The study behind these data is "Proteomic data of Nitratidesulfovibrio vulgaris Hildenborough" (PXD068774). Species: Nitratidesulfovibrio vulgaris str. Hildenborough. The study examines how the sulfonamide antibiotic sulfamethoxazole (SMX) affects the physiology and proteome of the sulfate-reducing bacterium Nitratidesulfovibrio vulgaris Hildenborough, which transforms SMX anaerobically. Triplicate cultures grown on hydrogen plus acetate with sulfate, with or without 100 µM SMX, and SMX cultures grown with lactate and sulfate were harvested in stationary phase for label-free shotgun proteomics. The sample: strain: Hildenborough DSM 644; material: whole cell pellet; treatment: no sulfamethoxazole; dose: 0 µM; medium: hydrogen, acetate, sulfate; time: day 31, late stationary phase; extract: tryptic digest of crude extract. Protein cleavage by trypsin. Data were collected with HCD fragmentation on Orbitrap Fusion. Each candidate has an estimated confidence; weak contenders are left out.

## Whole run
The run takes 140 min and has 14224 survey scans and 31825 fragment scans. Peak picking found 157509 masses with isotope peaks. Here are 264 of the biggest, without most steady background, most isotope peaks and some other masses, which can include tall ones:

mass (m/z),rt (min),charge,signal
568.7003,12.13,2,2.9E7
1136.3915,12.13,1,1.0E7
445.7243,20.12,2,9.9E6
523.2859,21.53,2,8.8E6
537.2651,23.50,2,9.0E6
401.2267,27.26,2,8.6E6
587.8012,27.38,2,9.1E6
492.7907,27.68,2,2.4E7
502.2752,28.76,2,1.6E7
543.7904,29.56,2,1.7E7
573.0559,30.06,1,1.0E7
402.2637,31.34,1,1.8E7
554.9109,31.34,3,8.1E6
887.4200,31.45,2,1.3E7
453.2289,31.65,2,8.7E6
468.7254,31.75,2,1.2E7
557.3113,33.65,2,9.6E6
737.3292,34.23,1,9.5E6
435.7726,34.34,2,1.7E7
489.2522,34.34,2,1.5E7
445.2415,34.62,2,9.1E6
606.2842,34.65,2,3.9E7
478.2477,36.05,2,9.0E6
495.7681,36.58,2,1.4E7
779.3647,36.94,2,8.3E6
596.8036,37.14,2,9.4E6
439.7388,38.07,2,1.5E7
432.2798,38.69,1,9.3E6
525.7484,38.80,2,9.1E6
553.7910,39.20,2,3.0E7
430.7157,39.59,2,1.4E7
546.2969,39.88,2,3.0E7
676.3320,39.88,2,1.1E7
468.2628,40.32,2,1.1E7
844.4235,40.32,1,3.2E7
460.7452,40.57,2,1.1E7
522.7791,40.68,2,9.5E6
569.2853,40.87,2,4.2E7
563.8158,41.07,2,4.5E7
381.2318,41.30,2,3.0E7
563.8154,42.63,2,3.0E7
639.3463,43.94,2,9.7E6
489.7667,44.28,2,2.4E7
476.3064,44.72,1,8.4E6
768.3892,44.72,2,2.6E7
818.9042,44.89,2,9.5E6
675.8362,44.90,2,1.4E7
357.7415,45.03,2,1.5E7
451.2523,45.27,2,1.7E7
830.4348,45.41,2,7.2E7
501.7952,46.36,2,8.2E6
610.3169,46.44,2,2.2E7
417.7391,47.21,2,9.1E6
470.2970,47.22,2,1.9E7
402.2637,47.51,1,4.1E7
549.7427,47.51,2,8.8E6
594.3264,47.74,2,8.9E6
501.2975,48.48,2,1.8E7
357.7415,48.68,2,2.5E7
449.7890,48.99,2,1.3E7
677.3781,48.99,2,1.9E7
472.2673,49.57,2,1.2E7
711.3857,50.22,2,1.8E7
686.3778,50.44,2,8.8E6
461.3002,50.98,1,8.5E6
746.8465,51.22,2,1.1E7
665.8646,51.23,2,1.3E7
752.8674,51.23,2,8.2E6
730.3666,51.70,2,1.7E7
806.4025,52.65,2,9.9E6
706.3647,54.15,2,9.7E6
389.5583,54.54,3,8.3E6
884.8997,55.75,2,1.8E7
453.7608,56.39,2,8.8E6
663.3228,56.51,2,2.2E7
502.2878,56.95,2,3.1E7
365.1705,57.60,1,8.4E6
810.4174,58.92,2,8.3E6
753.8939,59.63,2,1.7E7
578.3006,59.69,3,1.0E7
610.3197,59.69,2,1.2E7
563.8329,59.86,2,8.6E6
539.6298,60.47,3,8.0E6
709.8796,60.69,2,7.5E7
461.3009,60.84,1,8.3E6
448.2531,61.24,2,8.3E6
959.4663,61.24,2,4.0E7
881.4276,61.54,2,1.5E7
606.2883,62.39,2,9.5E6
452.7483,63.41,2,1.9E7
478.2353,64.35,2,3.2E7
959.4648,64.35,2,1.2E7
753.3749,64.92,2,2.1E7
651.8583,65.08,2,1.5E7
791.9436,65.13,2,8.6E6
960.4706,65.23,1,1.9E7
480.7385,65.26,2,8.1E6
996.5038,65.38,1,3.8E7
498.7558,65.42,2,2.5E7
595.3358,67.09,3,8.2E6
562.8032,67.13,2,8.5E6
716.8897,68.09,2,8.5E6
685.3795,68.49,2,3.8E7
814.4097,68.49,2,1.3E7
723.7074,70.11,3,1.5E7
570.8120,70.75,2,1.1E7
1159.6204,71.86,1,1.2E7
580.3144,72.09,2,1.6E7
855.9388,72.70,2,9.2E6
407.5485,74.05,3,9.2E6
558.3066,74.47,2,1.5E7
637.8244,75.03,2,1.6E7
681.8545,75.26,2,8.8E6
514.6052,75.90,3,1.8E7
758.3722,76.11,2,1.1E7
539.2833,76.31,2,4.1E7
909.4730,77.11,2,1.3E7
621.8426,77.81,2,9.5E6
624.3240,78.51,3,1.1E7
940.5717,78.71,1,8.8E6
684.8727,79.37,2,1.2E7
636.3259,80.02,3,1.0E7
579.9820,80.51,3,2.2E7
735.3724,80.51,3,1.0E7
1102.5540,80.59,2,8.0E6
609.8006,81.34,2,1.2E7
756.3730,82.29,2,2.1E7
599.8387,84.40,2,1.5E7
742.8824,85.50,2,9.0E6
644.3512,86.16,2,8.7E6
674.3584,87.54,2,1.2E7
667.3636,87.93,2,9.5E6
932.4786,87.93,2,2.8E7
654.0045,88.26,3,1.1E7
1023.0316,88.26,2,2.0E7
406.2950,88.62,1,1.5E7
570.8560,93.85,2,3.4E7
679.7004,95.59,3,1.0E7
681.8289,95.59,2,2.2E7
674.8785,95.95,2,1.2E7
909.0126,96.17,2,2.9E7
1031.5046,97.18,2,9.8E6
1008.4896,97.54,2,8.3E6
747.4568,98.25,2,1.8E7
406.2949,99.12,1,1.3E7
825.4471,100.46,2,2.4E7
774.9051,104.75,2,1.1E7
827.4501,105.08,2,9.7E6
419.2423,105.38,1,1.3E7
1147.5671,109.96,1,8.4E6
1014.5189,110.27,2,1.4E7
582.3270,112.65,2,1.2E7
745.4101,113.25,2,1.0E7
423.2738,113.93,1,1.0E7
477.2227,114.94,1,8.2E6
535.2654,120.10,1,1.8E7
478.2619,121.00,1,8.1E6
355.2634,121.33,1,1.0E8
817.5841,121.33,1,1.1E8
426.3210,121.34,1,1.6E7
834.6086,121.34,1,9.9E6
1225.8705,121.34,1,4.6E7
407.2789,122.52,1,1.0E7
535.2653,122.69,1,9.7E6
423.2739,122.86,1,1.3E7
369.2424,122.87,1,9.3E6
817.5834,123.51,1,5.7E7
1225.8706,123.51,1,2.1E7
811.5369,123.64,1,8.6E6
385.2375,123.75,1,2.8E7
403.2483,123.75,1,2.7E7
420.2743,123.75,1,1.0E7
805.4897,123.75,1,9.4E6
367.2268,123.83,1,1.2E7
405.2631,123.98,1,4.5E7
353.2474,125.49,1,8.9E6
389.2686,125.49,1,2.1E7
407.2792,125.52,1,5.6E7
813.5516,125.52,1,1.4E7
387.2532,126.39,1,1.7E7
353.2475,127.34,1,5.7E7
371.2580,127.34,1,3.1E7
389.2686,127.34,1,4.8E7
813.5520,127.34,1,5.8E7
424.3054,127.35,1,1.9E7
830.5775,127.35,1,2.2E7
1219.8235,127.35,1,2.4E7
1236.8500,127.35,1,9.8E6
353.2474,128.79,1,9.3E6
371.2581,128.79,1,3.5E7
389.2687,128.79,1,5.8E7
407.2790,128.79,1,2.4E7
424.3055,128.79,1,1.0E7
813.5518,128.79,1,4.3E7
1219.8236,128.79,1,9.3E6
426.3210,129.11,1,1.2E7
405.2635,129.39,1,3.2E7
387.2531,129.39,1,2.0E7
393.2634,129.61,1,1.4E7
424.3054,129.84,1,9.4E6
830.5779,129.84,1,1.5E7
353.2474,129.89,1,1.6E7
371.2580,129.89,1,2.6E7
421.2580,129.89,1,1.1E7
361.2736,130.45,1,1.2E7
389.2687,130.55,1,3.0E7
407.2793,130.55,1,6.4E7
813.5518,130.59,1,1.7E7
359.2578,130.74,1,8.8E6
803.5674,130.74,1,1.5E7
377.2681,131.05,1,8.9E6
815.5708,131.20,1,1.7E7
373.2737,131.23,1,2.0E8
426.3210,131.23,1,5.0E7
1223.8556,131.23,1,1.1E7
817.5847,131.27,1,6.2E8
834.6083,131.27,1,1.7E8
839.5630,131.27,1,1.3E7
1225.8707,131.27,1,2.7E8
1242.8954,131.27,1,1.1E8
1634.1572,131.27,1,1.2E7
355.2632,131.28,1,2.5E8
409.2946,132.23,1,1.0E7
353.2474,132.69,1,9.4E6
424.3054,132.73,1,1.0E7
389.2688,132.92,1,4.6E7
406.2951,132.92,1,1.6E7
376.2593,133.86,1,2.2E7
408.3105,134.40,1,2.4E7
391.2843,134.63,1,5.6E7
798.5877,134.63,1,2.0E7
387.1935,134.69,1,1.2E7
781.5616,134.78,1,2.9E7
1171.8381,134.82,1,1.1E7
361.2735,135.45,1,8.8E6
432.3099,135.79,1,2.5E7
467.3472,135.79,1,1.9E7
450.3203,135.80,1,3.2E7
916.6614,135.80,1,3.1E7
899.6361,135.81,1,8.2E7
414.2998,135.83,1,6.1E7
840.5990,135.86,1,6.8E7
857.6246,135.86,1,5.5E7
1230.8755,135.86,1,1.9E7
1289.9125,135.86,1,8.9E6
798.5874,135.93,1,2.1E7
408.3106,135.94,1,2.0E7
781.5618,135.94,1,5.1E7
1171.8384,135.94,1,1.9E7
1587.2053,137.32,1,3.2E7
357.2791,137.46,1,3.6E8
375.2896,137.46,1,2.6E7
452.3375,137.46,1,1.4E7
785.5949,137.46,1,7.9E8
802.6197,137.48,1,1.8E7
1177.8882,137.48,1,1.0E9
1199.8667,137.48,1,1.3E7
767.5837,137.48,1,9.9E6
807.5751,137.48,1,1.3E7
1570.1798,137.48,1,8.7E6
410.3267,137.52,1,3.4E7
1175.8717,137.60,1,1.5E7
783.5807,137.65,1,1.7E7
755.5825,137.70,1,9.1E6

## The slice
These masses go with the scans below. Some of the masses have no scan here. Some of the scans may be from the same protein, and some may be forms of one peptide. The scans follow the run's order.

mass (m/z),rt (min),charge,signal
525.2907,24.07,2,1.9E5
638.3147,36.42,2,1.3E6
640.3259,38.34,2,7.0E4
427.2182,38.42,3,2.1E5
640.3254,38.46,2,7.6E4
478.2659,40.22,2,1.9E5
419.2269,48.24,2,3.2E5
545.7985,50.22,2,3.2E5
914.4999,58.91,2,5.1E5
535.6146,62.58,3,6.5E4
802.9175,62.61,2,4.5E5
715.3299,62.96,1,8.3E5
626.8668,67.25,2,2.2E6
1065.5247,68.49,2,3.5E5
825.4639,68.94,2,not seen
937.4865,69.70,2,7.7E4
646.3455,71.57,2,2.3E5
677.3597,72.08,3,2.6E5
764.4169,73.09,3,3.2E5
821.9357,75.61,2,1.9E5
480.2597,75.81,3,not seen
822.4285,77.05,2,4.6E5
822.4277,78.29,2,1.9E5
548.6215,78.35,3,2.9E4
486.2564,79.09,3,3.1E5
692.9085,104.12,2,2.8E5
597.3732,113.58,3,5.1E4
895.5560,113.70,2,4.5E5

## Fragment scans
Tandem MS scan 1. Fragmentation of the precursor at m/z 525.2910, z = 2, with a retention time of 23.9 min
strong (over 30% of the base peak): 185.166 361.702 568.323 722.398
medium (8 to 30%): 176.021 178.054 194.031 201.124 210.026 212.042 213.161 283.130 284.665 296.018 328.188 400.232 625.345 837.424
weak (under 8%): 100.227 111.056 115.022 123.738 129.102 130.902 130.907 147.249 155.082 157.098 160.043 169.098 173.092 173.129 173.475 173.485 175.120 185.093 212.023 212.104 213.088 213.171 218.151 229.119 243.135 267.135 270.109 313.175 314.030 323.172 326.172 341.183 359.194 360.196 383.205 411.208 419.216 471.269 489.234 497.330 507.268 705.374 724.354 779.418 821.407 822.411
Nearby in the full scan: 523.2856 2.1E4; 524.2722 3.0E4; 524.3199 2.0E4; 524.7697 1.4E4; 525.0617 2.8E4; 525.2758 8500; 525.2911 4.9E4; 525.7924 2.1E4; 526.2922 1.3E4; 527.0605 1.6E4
What it could be:
* VLDPGPAPQR [very strong]
Marked peaks: 722.398 is y_7; 361.702 is y_7++; 185.166 is a_2; 568.323 is y_5; 625.345 is y_6; 213.161 is b_2; 837.424 is y_8; 400.232 is y_3; 284.665 is y_5++; 328.188 is b_3; 201.124 is LD-CO internal; 419.216 is y_8++; 155.082 is PG internal; 185.093 is DP-CO internal; 175.120 is y_1; 323.172 is PGPA internal; 169.098 is PA internal; 705.374 is y_7-NH3; 471.269 is y_4; 229.119 is LD internal; 270.109 is DPG internal; 383.205 is y_3-NH3; 326.172 is LDP internal; 313.175 is y_6++; 213.088 is DP internal

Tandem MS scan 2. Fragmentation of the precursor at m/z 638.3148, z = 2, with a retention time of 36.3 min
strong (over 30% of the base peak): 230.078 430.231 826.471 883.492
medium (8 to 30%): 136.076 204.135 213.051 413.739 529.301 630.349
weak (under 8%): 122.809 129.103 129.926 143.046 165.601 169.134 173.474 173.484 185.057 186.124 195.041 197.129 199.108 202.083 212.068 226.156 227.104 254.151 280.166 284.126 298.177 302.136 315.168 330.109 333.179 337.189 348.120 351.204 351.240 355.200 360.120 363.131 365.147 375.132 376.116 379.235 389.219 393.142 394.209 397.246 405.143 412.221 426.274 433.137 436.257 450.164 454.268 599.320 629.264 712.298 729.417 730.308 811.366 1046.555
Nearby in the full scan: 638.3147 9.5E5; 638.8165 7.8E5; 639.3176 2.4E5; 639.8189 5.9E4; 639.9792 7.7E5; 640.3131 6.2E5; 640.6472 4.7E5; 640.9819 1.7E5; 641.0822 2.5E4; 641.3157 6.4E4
What it could be:
* DNYGPVTVPEGK [very strong]
Marked peaks: 430.231 is y_4; 230.078 is b_2; 883.492 is y_9; 826.471 is y_8; 630.349 is y_6; 136.076 is immonium Y; 204.135 is y_2; 213.051 is b_2-NH3; 413.739 is y_8++; 529.301 is y_5; 212.068 is b_2-H2O; 169.134 is PV-CO internal; 202.083 is a_2; 412.221 is y_4-H2O; 1046.555 is y_10; 393.142 is b_3; 729.417 is y_7; 280.166 is PVT-H2O internal; 298.177 is PVT internal; 376.116 is b_3-NH3; 433.137 is b_4-NH3; 197.129 is PV internal; 450.164 is b_4; 284.126 is PEG internal; 186.124 is y_2-H2O; 254.151 is GPV internal; 227.104 is PE internal; 333.179 is y_3; 315.168 is y_3-H2O; 397.246 is PVTV internal; 629.264 is b_6-NH3; 199.108 is PE-CO internal; 375.132 is b_3-H2O; 129.103 is y_1-H2O; 730.308 is b_7-NH3; 365.147 is a_3; 355.200 is GPVT internal

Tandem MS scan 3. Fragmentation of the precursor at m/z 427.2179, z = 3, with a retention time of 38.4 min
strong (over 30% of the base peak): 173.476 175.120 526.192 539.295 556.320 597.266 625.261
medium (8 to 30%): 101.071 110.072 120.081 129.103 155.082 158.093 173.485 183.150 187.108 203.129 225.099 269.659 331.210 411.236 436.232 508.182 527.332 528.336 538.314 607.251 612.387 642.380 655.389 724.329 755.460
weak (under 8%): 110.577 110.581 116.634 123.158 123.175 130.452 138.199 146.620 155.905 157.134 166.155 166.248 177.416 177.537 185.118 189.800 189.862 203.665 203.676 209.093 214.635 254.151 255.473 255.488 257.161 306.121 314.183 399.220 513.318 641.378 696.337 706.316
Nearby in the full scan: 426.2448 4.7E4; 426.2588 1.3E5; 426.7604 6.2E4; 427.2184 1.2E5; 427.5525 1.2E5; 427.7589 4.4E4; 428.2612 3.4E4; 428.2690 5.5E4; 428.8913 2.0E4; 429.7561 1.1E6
What it could be:
* HSEGDVVQPGVR [very strong]
Marked peaks: 526.192 is b_5; 625.261 is b_6; 539.295 is y_5-NH3; 175.120 is y_1; 597.266 is a_6; 556.320 is y_5; 110.072 is immonium H; 225.099 is b_2; 331.210 is y_3; 101.071 is immonium Q; 607.251 is b_6-H2O; 411.236 is y_4-NH3; 508.182 is b_5-H2O; 724.329 is b_7; 655.389 is y_6; 155.082 is PG internal; 158.093 is y_1-NH3; 254.151 is PGV internal; 214.635 is y_4++; 696.337 is a_7; 314.183 is y_3-NH3; 706.316 is b_7-H2O; 257.161 is y_2-NH3

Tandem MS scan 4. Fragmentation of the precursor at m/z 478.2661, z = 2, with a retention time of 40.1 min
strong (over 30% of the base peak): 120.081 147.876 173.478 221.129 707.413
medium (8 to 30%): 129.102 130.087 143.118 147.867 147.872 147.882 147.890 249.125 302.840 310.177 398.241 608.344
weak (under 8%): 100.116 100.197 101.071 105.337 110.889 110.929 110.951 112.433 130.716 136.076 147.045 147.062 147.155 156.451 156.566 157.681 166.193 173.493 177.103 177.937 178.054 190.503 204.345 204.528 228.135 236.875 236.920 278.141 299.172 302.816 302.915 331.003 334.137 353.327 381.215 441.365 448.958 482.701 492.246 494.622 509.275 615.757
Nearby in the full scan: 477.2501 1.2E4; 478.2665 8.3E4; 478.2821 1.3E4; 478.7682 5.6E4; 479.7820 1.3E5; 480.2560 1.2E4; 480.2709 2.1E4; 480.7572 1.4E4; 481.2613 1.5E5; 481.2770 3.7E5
What it could be:
* TFVVQAYK [very strong]
Marked peaks: 221.129 is a_2; 707.413 is y_6; 120.081 is immonium F; 249.125 is b_2; 608.344 is y_5; 310.177 is y_2; 129.102 is y_1-H2O; 398.241 is VVQA internal; 130.087 is y_1-NH3; 492.246 is y_4-NH3; 299.172 is VQA internal; 381.215 is y_3; 136.076 is immonium Y; 509.275 is y_4; 101.071 is immonium Q; 228.135 is VQ internal

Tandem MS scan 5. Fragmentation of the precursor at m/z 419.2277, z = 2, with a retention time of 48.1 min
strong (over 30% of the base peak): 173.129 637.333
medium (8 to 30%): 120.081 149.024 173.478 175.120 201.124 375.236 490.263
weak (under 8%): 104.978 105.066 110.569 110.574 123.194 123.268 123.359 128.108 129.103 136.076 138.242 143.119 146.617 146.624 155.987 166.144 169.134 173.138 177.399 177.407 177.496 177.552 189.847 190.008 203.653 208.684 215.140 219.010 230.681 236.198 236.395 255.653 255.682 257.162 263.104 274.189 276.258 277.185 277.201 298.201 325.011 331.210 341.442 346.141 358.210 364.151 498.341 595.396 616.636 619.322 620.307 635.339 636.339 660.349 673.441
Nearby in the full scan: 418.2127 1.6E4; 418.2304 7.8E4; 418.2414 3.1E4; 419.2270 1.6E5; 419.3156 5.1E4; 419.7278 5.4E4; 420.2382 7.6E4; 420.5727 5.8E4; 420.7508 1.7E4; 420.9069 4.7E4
What it could be:
* SIFDTVR [strong]
Marked peaks: 173.129 is a_2; 637.333 is y_5; 375.236 is y_3; 490.263 is y_4; 175.120 is y_1; 120.081 is immonium F; 201.124 is b_2; 364.151 is FDT internal; 263.104 is FD internal; 358.210 is y_3-NH3; 257.162 is y_2-NH3; 346.141 is FDT-H2O internal; 274.189 is y_2; 619.322 is y_5-H2O; 620.307 is y_5-NH3

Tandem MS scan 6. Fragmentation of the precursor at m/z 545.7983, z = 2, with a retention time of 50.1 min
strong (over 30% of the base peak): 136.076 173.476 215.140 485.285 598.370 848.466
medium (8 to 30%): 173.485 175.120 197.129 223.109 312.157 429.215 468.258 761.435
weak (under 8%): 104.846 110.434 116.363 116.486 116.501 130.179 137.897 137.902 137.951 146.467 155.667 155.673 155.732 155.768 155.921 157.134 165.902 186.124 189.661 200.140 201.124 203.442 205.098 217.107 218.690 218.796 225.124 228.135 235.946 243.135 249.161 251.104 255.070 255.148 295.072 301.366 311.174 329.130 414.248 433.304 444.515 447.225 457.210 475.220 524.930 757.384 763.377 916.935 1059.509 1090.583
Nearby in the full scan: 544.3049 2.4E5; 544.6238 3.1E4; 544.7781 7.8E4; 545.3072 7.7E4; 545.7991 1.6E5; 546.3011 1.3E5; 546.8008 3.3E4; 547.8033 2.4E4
What it could be:
* ELSYLPNVR [very strong]
Marked peaks: 485.285 is y_4; 848.466 is y_7; 215.140 is a_2; 136.076 is immonium Y; 598.370 is y_5; 761.435 is y_6; 175.120 is y_1; 223.109 is SY-CO internal; 312.157 is b_3-H2O; 468.258 is y_4-NH3; 475.220 is b_4-H2O; 225.124 is b_2-H2O; 243.135 is b_2; 251.104 is SY internal; 311.174 is PNV internal; 201.124 is LS internal

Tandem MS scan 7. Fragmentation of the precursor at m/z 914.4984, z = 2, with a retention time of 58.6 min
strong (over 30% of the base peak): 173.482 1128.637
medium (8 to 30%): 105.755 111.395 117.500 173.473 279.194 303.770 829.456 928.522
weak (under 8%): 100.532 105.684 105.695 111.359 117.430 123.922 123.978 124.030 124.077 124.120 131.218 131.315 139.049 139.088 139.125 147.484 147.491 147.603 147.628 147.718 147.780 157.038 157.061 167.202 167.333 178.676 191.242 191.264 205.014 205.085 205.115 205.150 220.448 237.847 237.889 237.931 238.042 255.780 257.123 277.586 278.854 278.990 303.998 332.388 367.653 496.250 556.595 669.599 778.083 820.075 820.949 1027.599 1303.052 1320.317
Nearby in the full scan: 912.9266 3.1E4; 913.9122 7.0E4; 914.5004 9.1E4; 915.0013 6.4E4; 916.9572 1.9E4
What it could be:
* TINQSGVTVVLVEQNAR [moderate]
Marked peaks: 1128.637 is y_10; 928.522 is y_8; 829.456 is y_7; 1027.599 is y_9

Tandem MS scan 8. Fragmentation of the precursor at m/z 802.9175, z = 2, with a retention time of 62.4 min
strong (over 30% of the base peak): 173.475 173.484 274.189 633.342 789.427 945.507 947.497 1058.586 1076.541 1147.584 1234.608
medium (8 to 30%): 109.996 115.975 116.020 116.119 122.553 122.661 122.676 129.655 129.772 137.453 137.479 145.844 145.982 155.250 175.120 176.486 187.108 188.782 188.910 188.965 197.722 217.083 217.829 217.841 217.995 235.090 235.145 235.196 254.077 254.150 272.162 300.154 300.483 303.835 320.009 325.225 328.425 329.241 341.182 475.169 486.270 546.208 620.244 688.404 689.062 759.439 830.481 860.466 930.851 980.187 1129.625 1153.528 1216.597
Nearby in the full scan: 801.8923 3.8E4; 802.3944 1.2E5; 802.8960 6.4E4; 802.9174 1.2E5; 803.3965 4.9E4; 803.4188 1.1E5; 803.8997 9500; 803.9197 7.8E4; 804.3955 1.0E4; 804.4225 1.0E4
What it could be:
* IGTVSAESAGVFPDVR [very strong]
Marked peaks: 274.189 is y_2; 1234.608 is y_12; 947.497 is y_9; 789.427 is y_7; 1147.584 is y_11; 1076.541 is y_10; 633.342 is y_5; 860.466 is y_8; 486.270 is y_4; 175.120 is y_1; 272.162 is b_3; 254.150 is b_3-H2O; 187.108 is VS internal
Further peaks fit a co-eluting peptide: TDEEALDAALVTAER (2+), giving 217.083 is b_2; 475.169 is b_4; 546.208 is b_5; 688.404 is y_6; 759.439 is y_7; 830.481 is y_8; 945.507 is y_9; 1058.586 is y_10; 1129.625 is y_11

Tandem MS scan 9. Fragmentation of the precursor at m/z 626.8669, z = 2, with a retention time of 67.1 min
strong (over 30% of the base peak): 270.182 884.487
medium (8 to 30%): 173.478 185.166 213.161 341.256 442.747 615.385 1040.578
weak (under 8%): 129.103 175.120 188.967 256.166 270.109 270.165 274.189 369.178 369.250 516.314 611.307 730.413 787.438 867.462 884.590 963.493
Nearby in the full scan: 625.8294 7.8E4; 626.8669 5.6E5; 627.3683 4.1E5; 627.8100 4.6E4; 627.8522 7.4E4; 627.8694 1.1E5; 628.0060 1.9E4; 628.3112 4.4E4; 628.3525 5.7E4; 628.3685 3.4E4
What it could be:
* IVGVPGDVIEVR [very strong]
Marked peaks: 884.487 is y_8; 270.182 is b_3; 1040.578 is y_10; 185.166 is a_2; 213.161 is b_2; 341.256 is a_4; 615.385 is y_5; 442.747 is y_8++; 274.189 is y_2; 175.120 is y_1; 787.438 is y_7; 730.413 is y_6; 369.178 is VPGD internal; 369.250 is b_4; 256.166 is VGV internal; 270.109 is PGD internal; 516.314 is y_4; 867.462 is y_8-NH3; 611.307 is PGDVIE internal

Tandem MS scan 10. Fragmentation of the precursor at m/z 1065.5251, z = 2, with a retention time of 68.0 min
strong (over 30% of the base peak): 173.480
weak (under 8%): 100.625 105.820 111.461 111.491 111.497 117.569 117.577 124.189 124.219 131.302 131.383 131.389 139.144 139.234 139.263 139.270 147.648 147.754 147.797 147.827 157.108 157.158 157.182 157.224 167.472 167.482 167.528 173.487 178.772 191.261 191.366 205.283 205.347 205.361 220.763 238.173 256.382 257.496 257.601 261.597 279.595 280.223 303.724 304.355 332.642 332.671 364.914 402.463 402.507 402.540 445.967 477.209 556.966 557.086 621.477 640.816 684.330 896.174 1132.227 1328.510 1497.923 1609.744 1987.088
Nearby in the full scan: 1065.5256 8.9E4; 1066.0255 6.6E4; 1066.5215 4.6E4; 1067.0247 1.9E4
What it could be: not identified

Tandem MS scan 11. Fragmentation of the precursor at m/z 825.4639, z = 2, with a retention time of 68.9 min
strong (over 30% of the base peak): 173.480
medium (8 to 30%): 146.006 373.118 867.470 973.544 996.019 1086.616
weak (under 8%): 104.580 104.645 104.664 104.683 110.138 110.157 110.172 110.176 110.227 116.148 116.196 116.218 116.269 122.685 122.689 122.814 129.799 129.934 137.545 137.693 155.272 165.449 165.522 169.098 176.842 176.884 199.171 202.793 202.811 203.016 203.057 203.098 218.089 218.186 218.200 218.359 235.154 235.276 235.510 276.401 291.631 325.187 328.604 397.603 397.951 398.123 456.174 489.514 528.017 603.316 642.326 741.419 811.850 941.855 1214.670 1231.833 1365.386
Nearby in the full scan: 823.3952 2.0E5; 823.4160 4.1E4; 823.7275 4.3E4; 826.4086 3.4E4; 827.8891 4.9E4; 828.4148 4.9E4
What it could be:
* PAAPVQLAVSLPETTR [weak]
Marked peaks: 973.544 is y_9; 1086.616 is y_10; 1214.670 is y_11; 603.316 is y_5; 169.098 is b_2; 741.419 is y_14++

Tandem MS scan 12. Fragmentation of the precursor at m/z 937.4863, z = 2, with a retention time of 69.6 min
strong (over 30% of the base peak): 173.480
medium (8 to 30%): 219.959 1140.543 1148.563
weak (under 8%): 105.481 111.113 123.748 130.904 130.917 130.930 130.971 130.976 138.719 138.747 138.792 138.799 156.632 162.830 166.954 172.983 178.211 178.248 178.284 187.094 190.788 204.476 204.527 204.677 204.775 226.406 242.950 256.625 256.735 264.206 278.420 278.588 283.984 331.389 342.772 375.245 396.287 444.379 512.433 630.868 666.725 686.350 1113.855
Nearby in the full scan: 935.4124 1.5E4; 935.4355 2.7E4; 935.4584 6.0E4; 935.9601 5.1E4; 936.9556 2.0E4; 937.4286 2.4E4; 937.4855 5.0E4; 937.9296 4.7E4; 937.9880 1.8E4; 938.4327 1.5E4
What it could be:
* IIASQNVEAYVPLADDR [weak]
Marked peaks: 1148.563 is y_10; 686.350 is y_6

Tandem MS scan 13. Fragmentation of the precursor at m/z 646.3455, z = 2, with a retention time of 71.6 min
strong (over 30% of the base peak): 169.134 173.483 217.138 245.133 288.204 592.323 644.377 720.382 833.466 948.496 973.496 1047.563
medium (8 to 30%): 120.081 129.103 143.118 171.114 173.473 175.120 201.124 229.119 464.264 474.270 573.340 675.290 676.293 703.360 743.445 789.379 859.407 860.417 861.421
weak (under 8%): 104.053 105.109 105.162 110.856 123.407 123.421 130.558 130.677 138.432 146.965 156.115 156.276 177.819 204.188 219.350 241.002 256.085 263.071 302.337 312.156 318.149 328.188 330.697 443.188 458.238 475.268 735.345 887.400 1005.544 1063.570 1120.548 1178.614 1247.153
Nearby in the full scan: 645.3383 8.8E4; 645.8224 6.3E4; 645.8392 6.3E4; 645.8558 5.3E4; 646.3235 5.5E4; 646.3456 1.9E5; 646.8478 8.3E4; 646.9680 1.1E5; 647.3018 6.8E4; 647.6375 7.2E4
What it could be:
* LMVDIQQFAAR [very strong]
Marked peaks: 217.138 is a_2; 948.496 is y_8; 1047.563 is y_9; 720.382 is y_6; 245.133 is b_2; 833.466 is y_7; 592.323 is y_5; 120.081 is immonium F; 175.120 is y_1; 464.264 is y_4; 201.124 is DI-CO internal; 703.360 is y_6-NH3; 229.119 is DI internal; 1178.614 is y_10; 104.053 is immonium M; 328.188 is VDI internal
Further peaks fit a co-eluting peptide: GLM[+15.9949]DDVAVADIR (2+), giving 171.114 is b_2; 288.204 is y_2; 318.149 is b_3; 474.270 is y_4; 573.340 is y_5; 644.377 is y_6; 743.445 is y_7; 973.496 is y_9

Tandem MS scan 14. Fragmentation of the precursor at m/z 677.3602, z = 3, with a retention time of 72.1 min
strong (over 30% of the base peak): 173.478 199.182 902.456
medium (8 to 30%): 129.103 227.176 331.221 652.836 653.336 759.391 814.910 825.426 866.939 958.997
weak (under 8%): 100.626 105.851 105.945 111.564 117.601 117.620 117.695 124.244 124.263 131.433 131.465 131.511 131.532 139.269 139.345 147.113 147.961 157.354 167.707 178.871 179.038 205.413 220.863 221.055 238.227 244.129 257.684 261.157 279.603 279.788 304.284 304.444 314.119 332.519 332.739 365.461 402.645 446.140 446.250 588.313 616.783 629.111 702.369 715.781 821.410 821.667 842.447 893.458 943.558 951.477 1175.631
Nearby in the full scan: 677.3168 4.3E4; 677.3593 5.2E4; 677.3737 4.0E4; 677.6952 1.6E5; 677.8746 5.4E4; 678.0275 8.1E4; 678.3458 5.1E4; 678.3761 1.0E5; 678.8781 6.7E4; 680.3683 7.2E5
What it could be:
* IIASQNVEAYVPLADDRR [very strong]
Marked peaks: 902.456 is y_16++; 199.182 is a_2; 866.939 is y_15++; 759.391 is y_13++; 227.176 is b_2; 331.221 is y_2; 653.336 is y_11++ 13C; 958.997 is y_17++; 825.426 is y_7-NH3; 814.910 is y_14-NH3++; 652.836 is y_11++; 1175.631 is y_10; 702.369 is y_12++; 842.447 is y_7; 893.458 is y_16-H2O++; 446.250 is y_3; 588.313 is y_10++

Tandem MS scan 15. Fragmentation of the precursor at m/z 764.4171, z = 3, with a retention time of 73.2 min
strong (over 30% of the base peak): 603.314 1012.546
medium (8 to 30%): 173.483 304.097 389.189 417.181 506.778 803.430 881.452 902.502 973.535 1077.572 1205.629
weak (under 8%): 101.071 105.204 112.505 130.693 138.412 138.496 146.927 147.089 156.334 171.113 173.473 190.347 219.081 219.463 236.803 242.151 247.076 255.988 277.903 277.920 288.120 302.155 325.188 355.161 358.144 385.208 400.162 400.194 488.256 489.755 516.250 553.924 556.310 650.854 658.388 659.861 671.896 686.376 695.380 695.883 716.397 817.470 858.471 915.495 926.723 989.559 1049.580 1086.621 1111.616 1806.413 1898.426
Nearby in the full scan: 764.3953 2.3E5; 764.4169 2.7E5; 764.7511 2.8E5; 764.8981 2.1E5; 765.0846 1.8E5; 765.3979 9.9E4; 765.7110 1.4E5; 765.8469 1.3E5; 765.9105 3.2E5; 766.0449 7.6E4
What it could be:
* TDATPRPAAPVQLAVSLPETTR [strong]
Marked peaks: 603.314 is y_5; 803.430 is y_7; 973.535 is y_9; 902.502 is y_8; 881.452 is b_9; 1077.572 is b_11; 1205.629 is b_12; 659.861 is b_13++; 325.188 is PVQ internal; 716.397 is y_6; 1086.621 is y_10; 288.120 is b_3; 695.883 is b_14++ 13C; 650.854 is b_13-H2O++; 695.380 is b_14++; 101.071 is immonium Q; 686.376 is b_14-H2O++; 1049.580 is a_11; 489.755 is b_10++

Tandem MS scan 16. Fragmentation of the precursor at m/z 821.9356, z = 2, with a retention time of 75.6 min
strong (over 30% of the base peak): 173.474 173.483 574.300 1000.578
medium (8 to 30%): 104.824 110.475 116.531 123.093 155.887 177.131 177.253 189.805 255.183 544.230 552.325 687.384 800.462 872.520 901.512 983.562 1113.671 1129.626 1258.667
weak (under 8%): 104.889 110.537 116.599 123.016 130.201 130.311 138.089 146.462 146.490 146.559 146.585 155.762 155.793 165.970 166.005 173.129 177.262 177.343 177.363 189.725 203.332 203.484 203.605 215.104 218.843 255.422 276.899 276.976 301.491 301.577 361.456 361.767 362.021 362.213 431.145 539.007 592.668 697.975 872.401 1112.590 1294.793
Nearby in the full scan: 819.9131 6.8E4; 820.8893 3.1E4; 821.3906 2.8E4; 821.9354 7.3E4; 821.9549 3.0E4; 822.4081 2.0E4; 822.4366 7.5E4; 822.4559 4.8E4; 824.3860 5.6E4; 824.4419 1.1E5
What it could be:
* VDEGEIVTILGANGAGK [strong]
Marked peaks: 1000.578 is y_11; 574.300 is y_7; 901.512 is y_10; 1113.671 is y_12; 687.384 is y_8; 800.462 is y_9; 983.562 is y_11-NH3; 215.104 is b_2; 431.145 is DEGE internal

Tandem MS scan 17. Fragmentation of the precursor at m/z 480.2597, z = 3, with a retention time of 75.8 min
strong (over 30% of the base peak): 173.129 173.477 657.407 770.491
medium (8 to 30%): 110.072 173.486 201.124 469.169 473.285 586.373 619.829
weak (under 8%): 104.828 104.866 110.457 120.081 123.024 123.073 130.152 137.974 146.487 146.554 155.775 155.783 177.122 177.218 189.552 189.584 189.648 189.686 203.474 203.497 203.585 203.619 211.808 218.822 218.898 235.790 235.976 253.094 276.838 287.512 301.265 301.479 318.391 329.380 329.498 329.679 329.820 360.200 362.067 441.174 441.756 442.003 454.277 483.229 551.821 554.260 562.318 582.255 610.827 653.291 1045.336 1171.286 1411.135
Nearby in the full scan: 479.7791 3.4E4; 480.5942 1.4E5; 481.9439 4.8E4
What it could be:
* SLDTDHIAILQGR [very strong]
Marked peaks: 173.129 is a_2; 657.407 is y_6; 770.491 is y_7; 469.169 is DTDH internal; 586.373 is y_5; 619.829 is y_11++; 110.072 is immonium H; 201.124 is b_2; 473.285 is y_4; 253.094 is DH internal; 454.277 is y_8++; 360.200 is y_3; 562.318 is y_10++; 610.827 is y_11-H2O++

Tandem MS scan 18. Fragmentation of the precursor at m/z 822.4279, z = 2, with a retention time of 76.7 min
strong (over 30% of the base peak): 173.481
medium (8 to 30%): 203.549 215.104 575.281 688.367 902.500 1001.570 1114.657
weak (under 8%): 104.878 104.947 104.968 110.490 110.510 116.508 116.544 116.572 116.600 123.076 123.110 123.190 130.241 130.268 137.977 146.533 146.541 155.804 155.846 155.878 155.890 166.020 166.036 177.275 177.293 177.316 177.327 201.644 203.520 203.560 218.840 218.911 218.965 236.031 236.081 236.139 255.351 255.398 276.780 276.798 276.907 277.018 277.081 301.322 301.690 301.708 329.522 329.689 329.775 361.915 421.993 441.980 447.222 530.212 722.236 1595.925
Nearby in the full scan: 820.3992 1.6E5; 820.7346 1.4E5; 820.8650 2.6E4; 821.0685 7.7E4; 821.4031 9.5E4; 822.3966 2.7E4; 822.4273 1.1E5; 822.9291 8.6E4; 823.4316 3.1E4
Against scan 16, this peptide measures about 0.98 Da heavier. The peaks in common include scan 16's b_2. Moved by the same mass: scan 16's y_7 to 575.281, y_8 to 688.367, y_10 to 902.500, y_11 to 1001.570, y_12 to 1114.657.
What it could be:
* VDEGEIVTILGAN[+0.9840]GAGK [moderate]
Marked peaks: 902.500 is y_10; 575.281 is y_7; 1001.570 is y_11; 688.367 is y_8; 1114.657 is y_12; 215.104 is b_2; 447.222 is y_5; 530.212 is b_5

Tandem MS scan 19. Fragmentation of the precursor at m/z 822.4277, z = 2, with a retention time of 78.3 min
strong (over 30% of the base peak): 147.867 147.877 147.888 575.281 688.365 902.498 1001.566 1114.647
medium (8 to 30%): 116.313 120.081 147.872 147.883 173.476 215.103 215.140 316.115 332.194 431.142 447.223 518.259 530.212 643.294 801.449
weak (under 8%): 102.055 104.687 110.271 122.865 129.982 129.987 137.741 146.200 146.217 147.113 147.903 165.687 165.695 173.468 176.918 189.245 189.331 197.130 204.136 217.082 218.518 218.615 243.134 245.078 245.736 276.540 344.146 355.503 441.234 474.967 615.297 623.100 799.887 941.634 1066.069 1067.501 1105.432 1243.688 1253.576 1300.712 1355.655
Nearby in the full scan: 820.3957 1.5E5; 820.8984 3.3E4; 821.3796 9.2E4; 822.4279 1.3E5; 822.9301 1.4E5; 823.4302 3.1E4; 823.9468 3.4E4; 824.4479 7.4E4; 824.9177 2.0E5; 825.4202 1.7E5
Against scan 16, this peptide measures about 0.98 Da heavier. Shared peaks include that scan's b_2. Moved by the same mass: scan 16's y_7 to 575.281, y_8 to 688.365, y_9 to 801.449, y_10 to 902.498, y_11 to 1001.566.
What it could be:
* VDEGEIVTILGAN[+0.9840]GAGK [very strong]
Marked peaks: 902.498 is y_10; 1001.566 is y_11; 688.365 is y_8; 575.281 is y_7; 1114.647 is y_12; 332.194 is y_4; 215.103 is b_2; 801.449 is y_9; 316.115 is EGE internal; 447.223 is y_5; 431.142 is DEGE internal; 530.212 is b_5; 215.140 is TI internal; 518.259 is y_6; 643.294 is b_6; 197.130 is TI-H2O internal; 1243.688 is y_13; 615.297 is a_6; 344.146 is b_3; 102.055 is immonium E; 243.134 is EI internal; 245.078 is DE internal; 204.136 is y_2; 1300.712 is y_14; 147.113 is y_1; 217.082 is DE-CO internal

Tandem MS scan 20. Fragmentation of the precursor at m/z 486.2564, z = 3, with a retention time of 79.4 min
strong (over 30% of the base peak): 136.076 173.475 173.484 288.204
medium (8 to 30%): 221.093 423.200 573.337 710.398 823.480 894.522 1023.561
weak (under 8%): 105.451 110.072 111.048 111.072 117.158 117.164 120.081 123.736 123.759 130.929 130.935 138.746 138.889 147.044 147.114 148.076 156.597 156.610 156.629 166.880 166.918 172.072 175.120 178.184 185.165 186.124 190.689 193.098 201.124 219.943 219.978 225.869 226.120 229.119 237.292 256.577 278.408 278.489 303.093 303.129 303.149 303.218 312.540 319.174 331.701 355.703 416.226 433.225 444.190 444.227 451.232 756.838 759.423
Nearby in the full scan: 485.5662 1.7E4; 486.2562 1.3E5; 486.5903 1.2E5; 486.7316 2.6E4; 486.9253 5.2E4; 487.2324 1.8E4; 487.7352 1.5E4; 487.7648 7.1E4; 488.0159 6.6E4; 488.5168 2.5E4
What it could be:
* YGNVEALHGIDIR [very strong]
Marked peaks: 136.076 is immonium Y; 288.204 is y_2; 573.337 is y_5; 710.398 is y_6; 894.522 is y_8; 423.200 is HGID internal; 221.093 is b_2; 823.480 is y_7; 1023.561 is y_9; 175.120 is y_1; 193.098 is a_2; 110.072 is immonium H; 172.072 is GN internal; 451.232 is EALH internal; 201.124 is VE-CO internal; 229.119 is VE internal; 355.703 is y_6++

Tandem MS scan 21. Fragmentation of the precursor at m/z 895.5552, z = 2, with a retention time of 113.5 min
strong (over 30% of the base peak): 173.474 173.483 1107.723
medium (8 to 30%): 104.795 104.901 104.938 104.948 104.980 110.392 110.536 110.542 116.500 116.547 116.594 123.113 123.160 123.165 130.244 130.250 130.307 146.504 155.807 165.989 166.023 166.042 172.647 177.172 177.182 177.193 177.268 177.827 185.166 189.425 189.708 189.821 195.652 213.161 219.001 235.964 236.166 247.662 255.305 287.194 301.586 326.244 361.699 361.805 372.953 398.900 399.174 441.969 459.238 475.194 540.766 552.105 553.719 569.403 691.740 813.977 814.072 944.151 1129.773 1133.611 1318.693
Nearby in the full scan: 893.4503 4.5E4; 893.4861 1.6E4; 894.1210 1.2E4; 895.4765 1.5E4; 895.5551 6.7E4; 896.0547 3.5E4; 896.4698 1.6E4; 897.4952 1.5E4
What it could be:
* VLLLDEPSLGLAPILVK [strong]
Marked peaks: 1107.723 is y_11; 569.403 is y_5; 213.161 is b_2; 185.166 is a_2; 326.244 is b_3

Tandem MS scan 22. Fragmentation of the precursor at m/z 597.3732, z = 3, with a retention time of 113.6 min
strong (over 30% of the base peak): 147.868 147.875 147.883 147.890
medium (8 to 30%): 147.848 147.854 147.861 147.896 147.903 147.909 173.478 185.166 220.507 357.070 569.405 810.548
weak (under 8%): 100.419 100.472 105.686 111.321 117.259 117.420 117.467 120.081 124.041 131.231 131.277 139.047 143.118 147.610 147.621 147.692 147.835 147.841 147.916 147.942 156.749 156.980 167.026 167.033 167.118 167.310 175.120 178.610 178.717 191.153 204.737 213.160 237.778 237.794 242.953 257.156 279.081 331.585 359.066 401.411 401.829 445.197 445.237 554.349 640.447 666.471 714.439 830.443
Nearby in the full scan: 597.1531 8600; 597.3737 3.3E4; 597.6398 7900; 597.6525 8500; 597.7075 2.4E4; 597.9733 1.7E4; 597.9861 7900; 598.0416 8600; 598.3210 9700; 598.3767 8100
What it could be:
* VLLLDEPSLGLAPILVK [strong]
Marked peaks: 810.548 is y_8; 569.405 is y_5; 185.166 is a_2; 640.447 is y_6; 213.160 is b_2

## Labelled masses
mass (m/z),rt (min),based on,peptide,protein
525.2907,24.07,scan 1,VLDPGPAPQR,"Lipoprotein, putative (Q72EG9)"
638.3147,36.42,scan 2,DNYGPVTVPEGK,lepB
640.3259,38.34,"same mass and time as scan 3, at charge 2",HSEGDVVQPGVR,lepB
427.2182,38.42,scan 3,HSEGDVVQPGVR,lepB
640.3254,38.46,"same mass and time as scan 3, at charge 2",HSEGDVVQPGVR,lepB
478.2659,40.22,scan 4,TFVVQAYK,lepB
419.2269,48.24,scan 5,SIFDTVR,"Branched-chain amino acid ABC transporter, ATP-binding protein (Q72E63)"
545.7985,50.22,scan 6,ELSYLPNVR,"Lipoprotein, putative (Q72EG9)"
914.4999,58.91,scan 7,TINQSGVTVVLVEQNAR (uncertain),"Branched-chain amino acid ABC transporter, ATP-binding protein (Q72E63), if the peptide is right"
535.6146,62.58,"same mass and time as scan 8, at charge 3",IGTVSAESAGVFPDVR,"Lipoprotein, putative (Q72EG9)"
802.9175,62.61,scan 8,IGTVSAESAGVFPDVR,"Lipoprotein, putative (Q72EG9)"
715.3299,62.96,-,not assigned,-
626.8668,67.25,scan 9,IVGVPGDVIEVR,lepB
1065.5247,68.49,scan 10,not assigned,-
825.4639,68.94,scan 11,PAAPVQLAVSLPETTR (uncertain),"Lipoprotein, putative (Q72EG9), if the peptide is right"
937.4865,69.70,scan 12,IIASQNVEAYVPLADDR (uncertain),"Lipoprotein, putative (Q72EG9), if the peptide is right"
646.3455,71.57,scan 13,LMVDIQQFAAR,"Lipoprotein, putative (Q72EG9)"
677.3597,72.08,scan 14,IIASQNVEAYVPLADDRR,"Lipoprotein, putative (Q72EG9)"
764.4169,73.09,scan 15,TDATPRPAAPVQLAVSLPETTR,"Lipoprotein, putative (Q72EG9)"
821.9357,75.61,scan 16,VDEGEIVTILGANGAGK,"Branched-chain amino acid ABC transporter, ATP-binding protein (Q72E63)"
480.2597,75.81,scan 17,SLDTDHIAILQGR,"Lipoprotein, putative (Q72EG9)"
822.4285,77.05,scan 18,VDEGEIVTILGAN[+0.9840]GAGK (uncertain),"Branched-chain amino acid ABC transporter, ATP-binding protein (Q72E63), if the peptide is right"
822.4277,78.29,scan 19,VDEGEIVTILGAN[+0.9840]GAGK,"Branched-chain amino acid ABC transporter, ATP-binding protein (Q72E63)"
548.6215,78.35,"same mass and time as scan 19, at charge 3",VDEGEIVTILGAN[+0.9840]GAGK,"Branched-chain amino acid ABC transporter, ATP-binding protein (Q72E63)"
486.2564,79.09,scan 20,YGNVEALHGIDIR,"Branched-chain amino acid ABC transporter, ATP-binding protein (Q72E63)"
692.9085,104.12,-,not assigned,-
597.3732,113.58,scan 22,VLLLDEPSLGLAPILVK,"Branched-chain amino acid ABC transporter, ATP-binding protein (Q72E63)"
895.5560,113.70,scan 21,VLLLDEPSLGLAPILVK,"Branched-chain amino acid ABC transporter, ATP-binding protein (Q72E63)"

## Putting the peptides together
- Scans 1, 6, 8, 13, 14, 15 and 17: 7 peptides of Lipoprotein, putative (DVU_0609, Q72EG9). These scans cover residues 29-38, 48-91, 114-140 and 164-181 of its 211 residues. Scans 11 and 12 may belong here too.
- Scans 2, 3, 4 and 9: 4 peptides of Signal peptidase I (lepB, Q72E75). These scans cover residues 26-33, 95-106 and 124-147 of its 199 residues.
- Scans 5, 16, 19, 20, 21 and 22: 4 peptides of Branched-chain amino acid ABC transporter, ATP-binding protein (DVU_0716, Q72E63). These scans cover residues 12-41 and 156-179 of its 238 residues. Scans 7 and 18 may belong here too.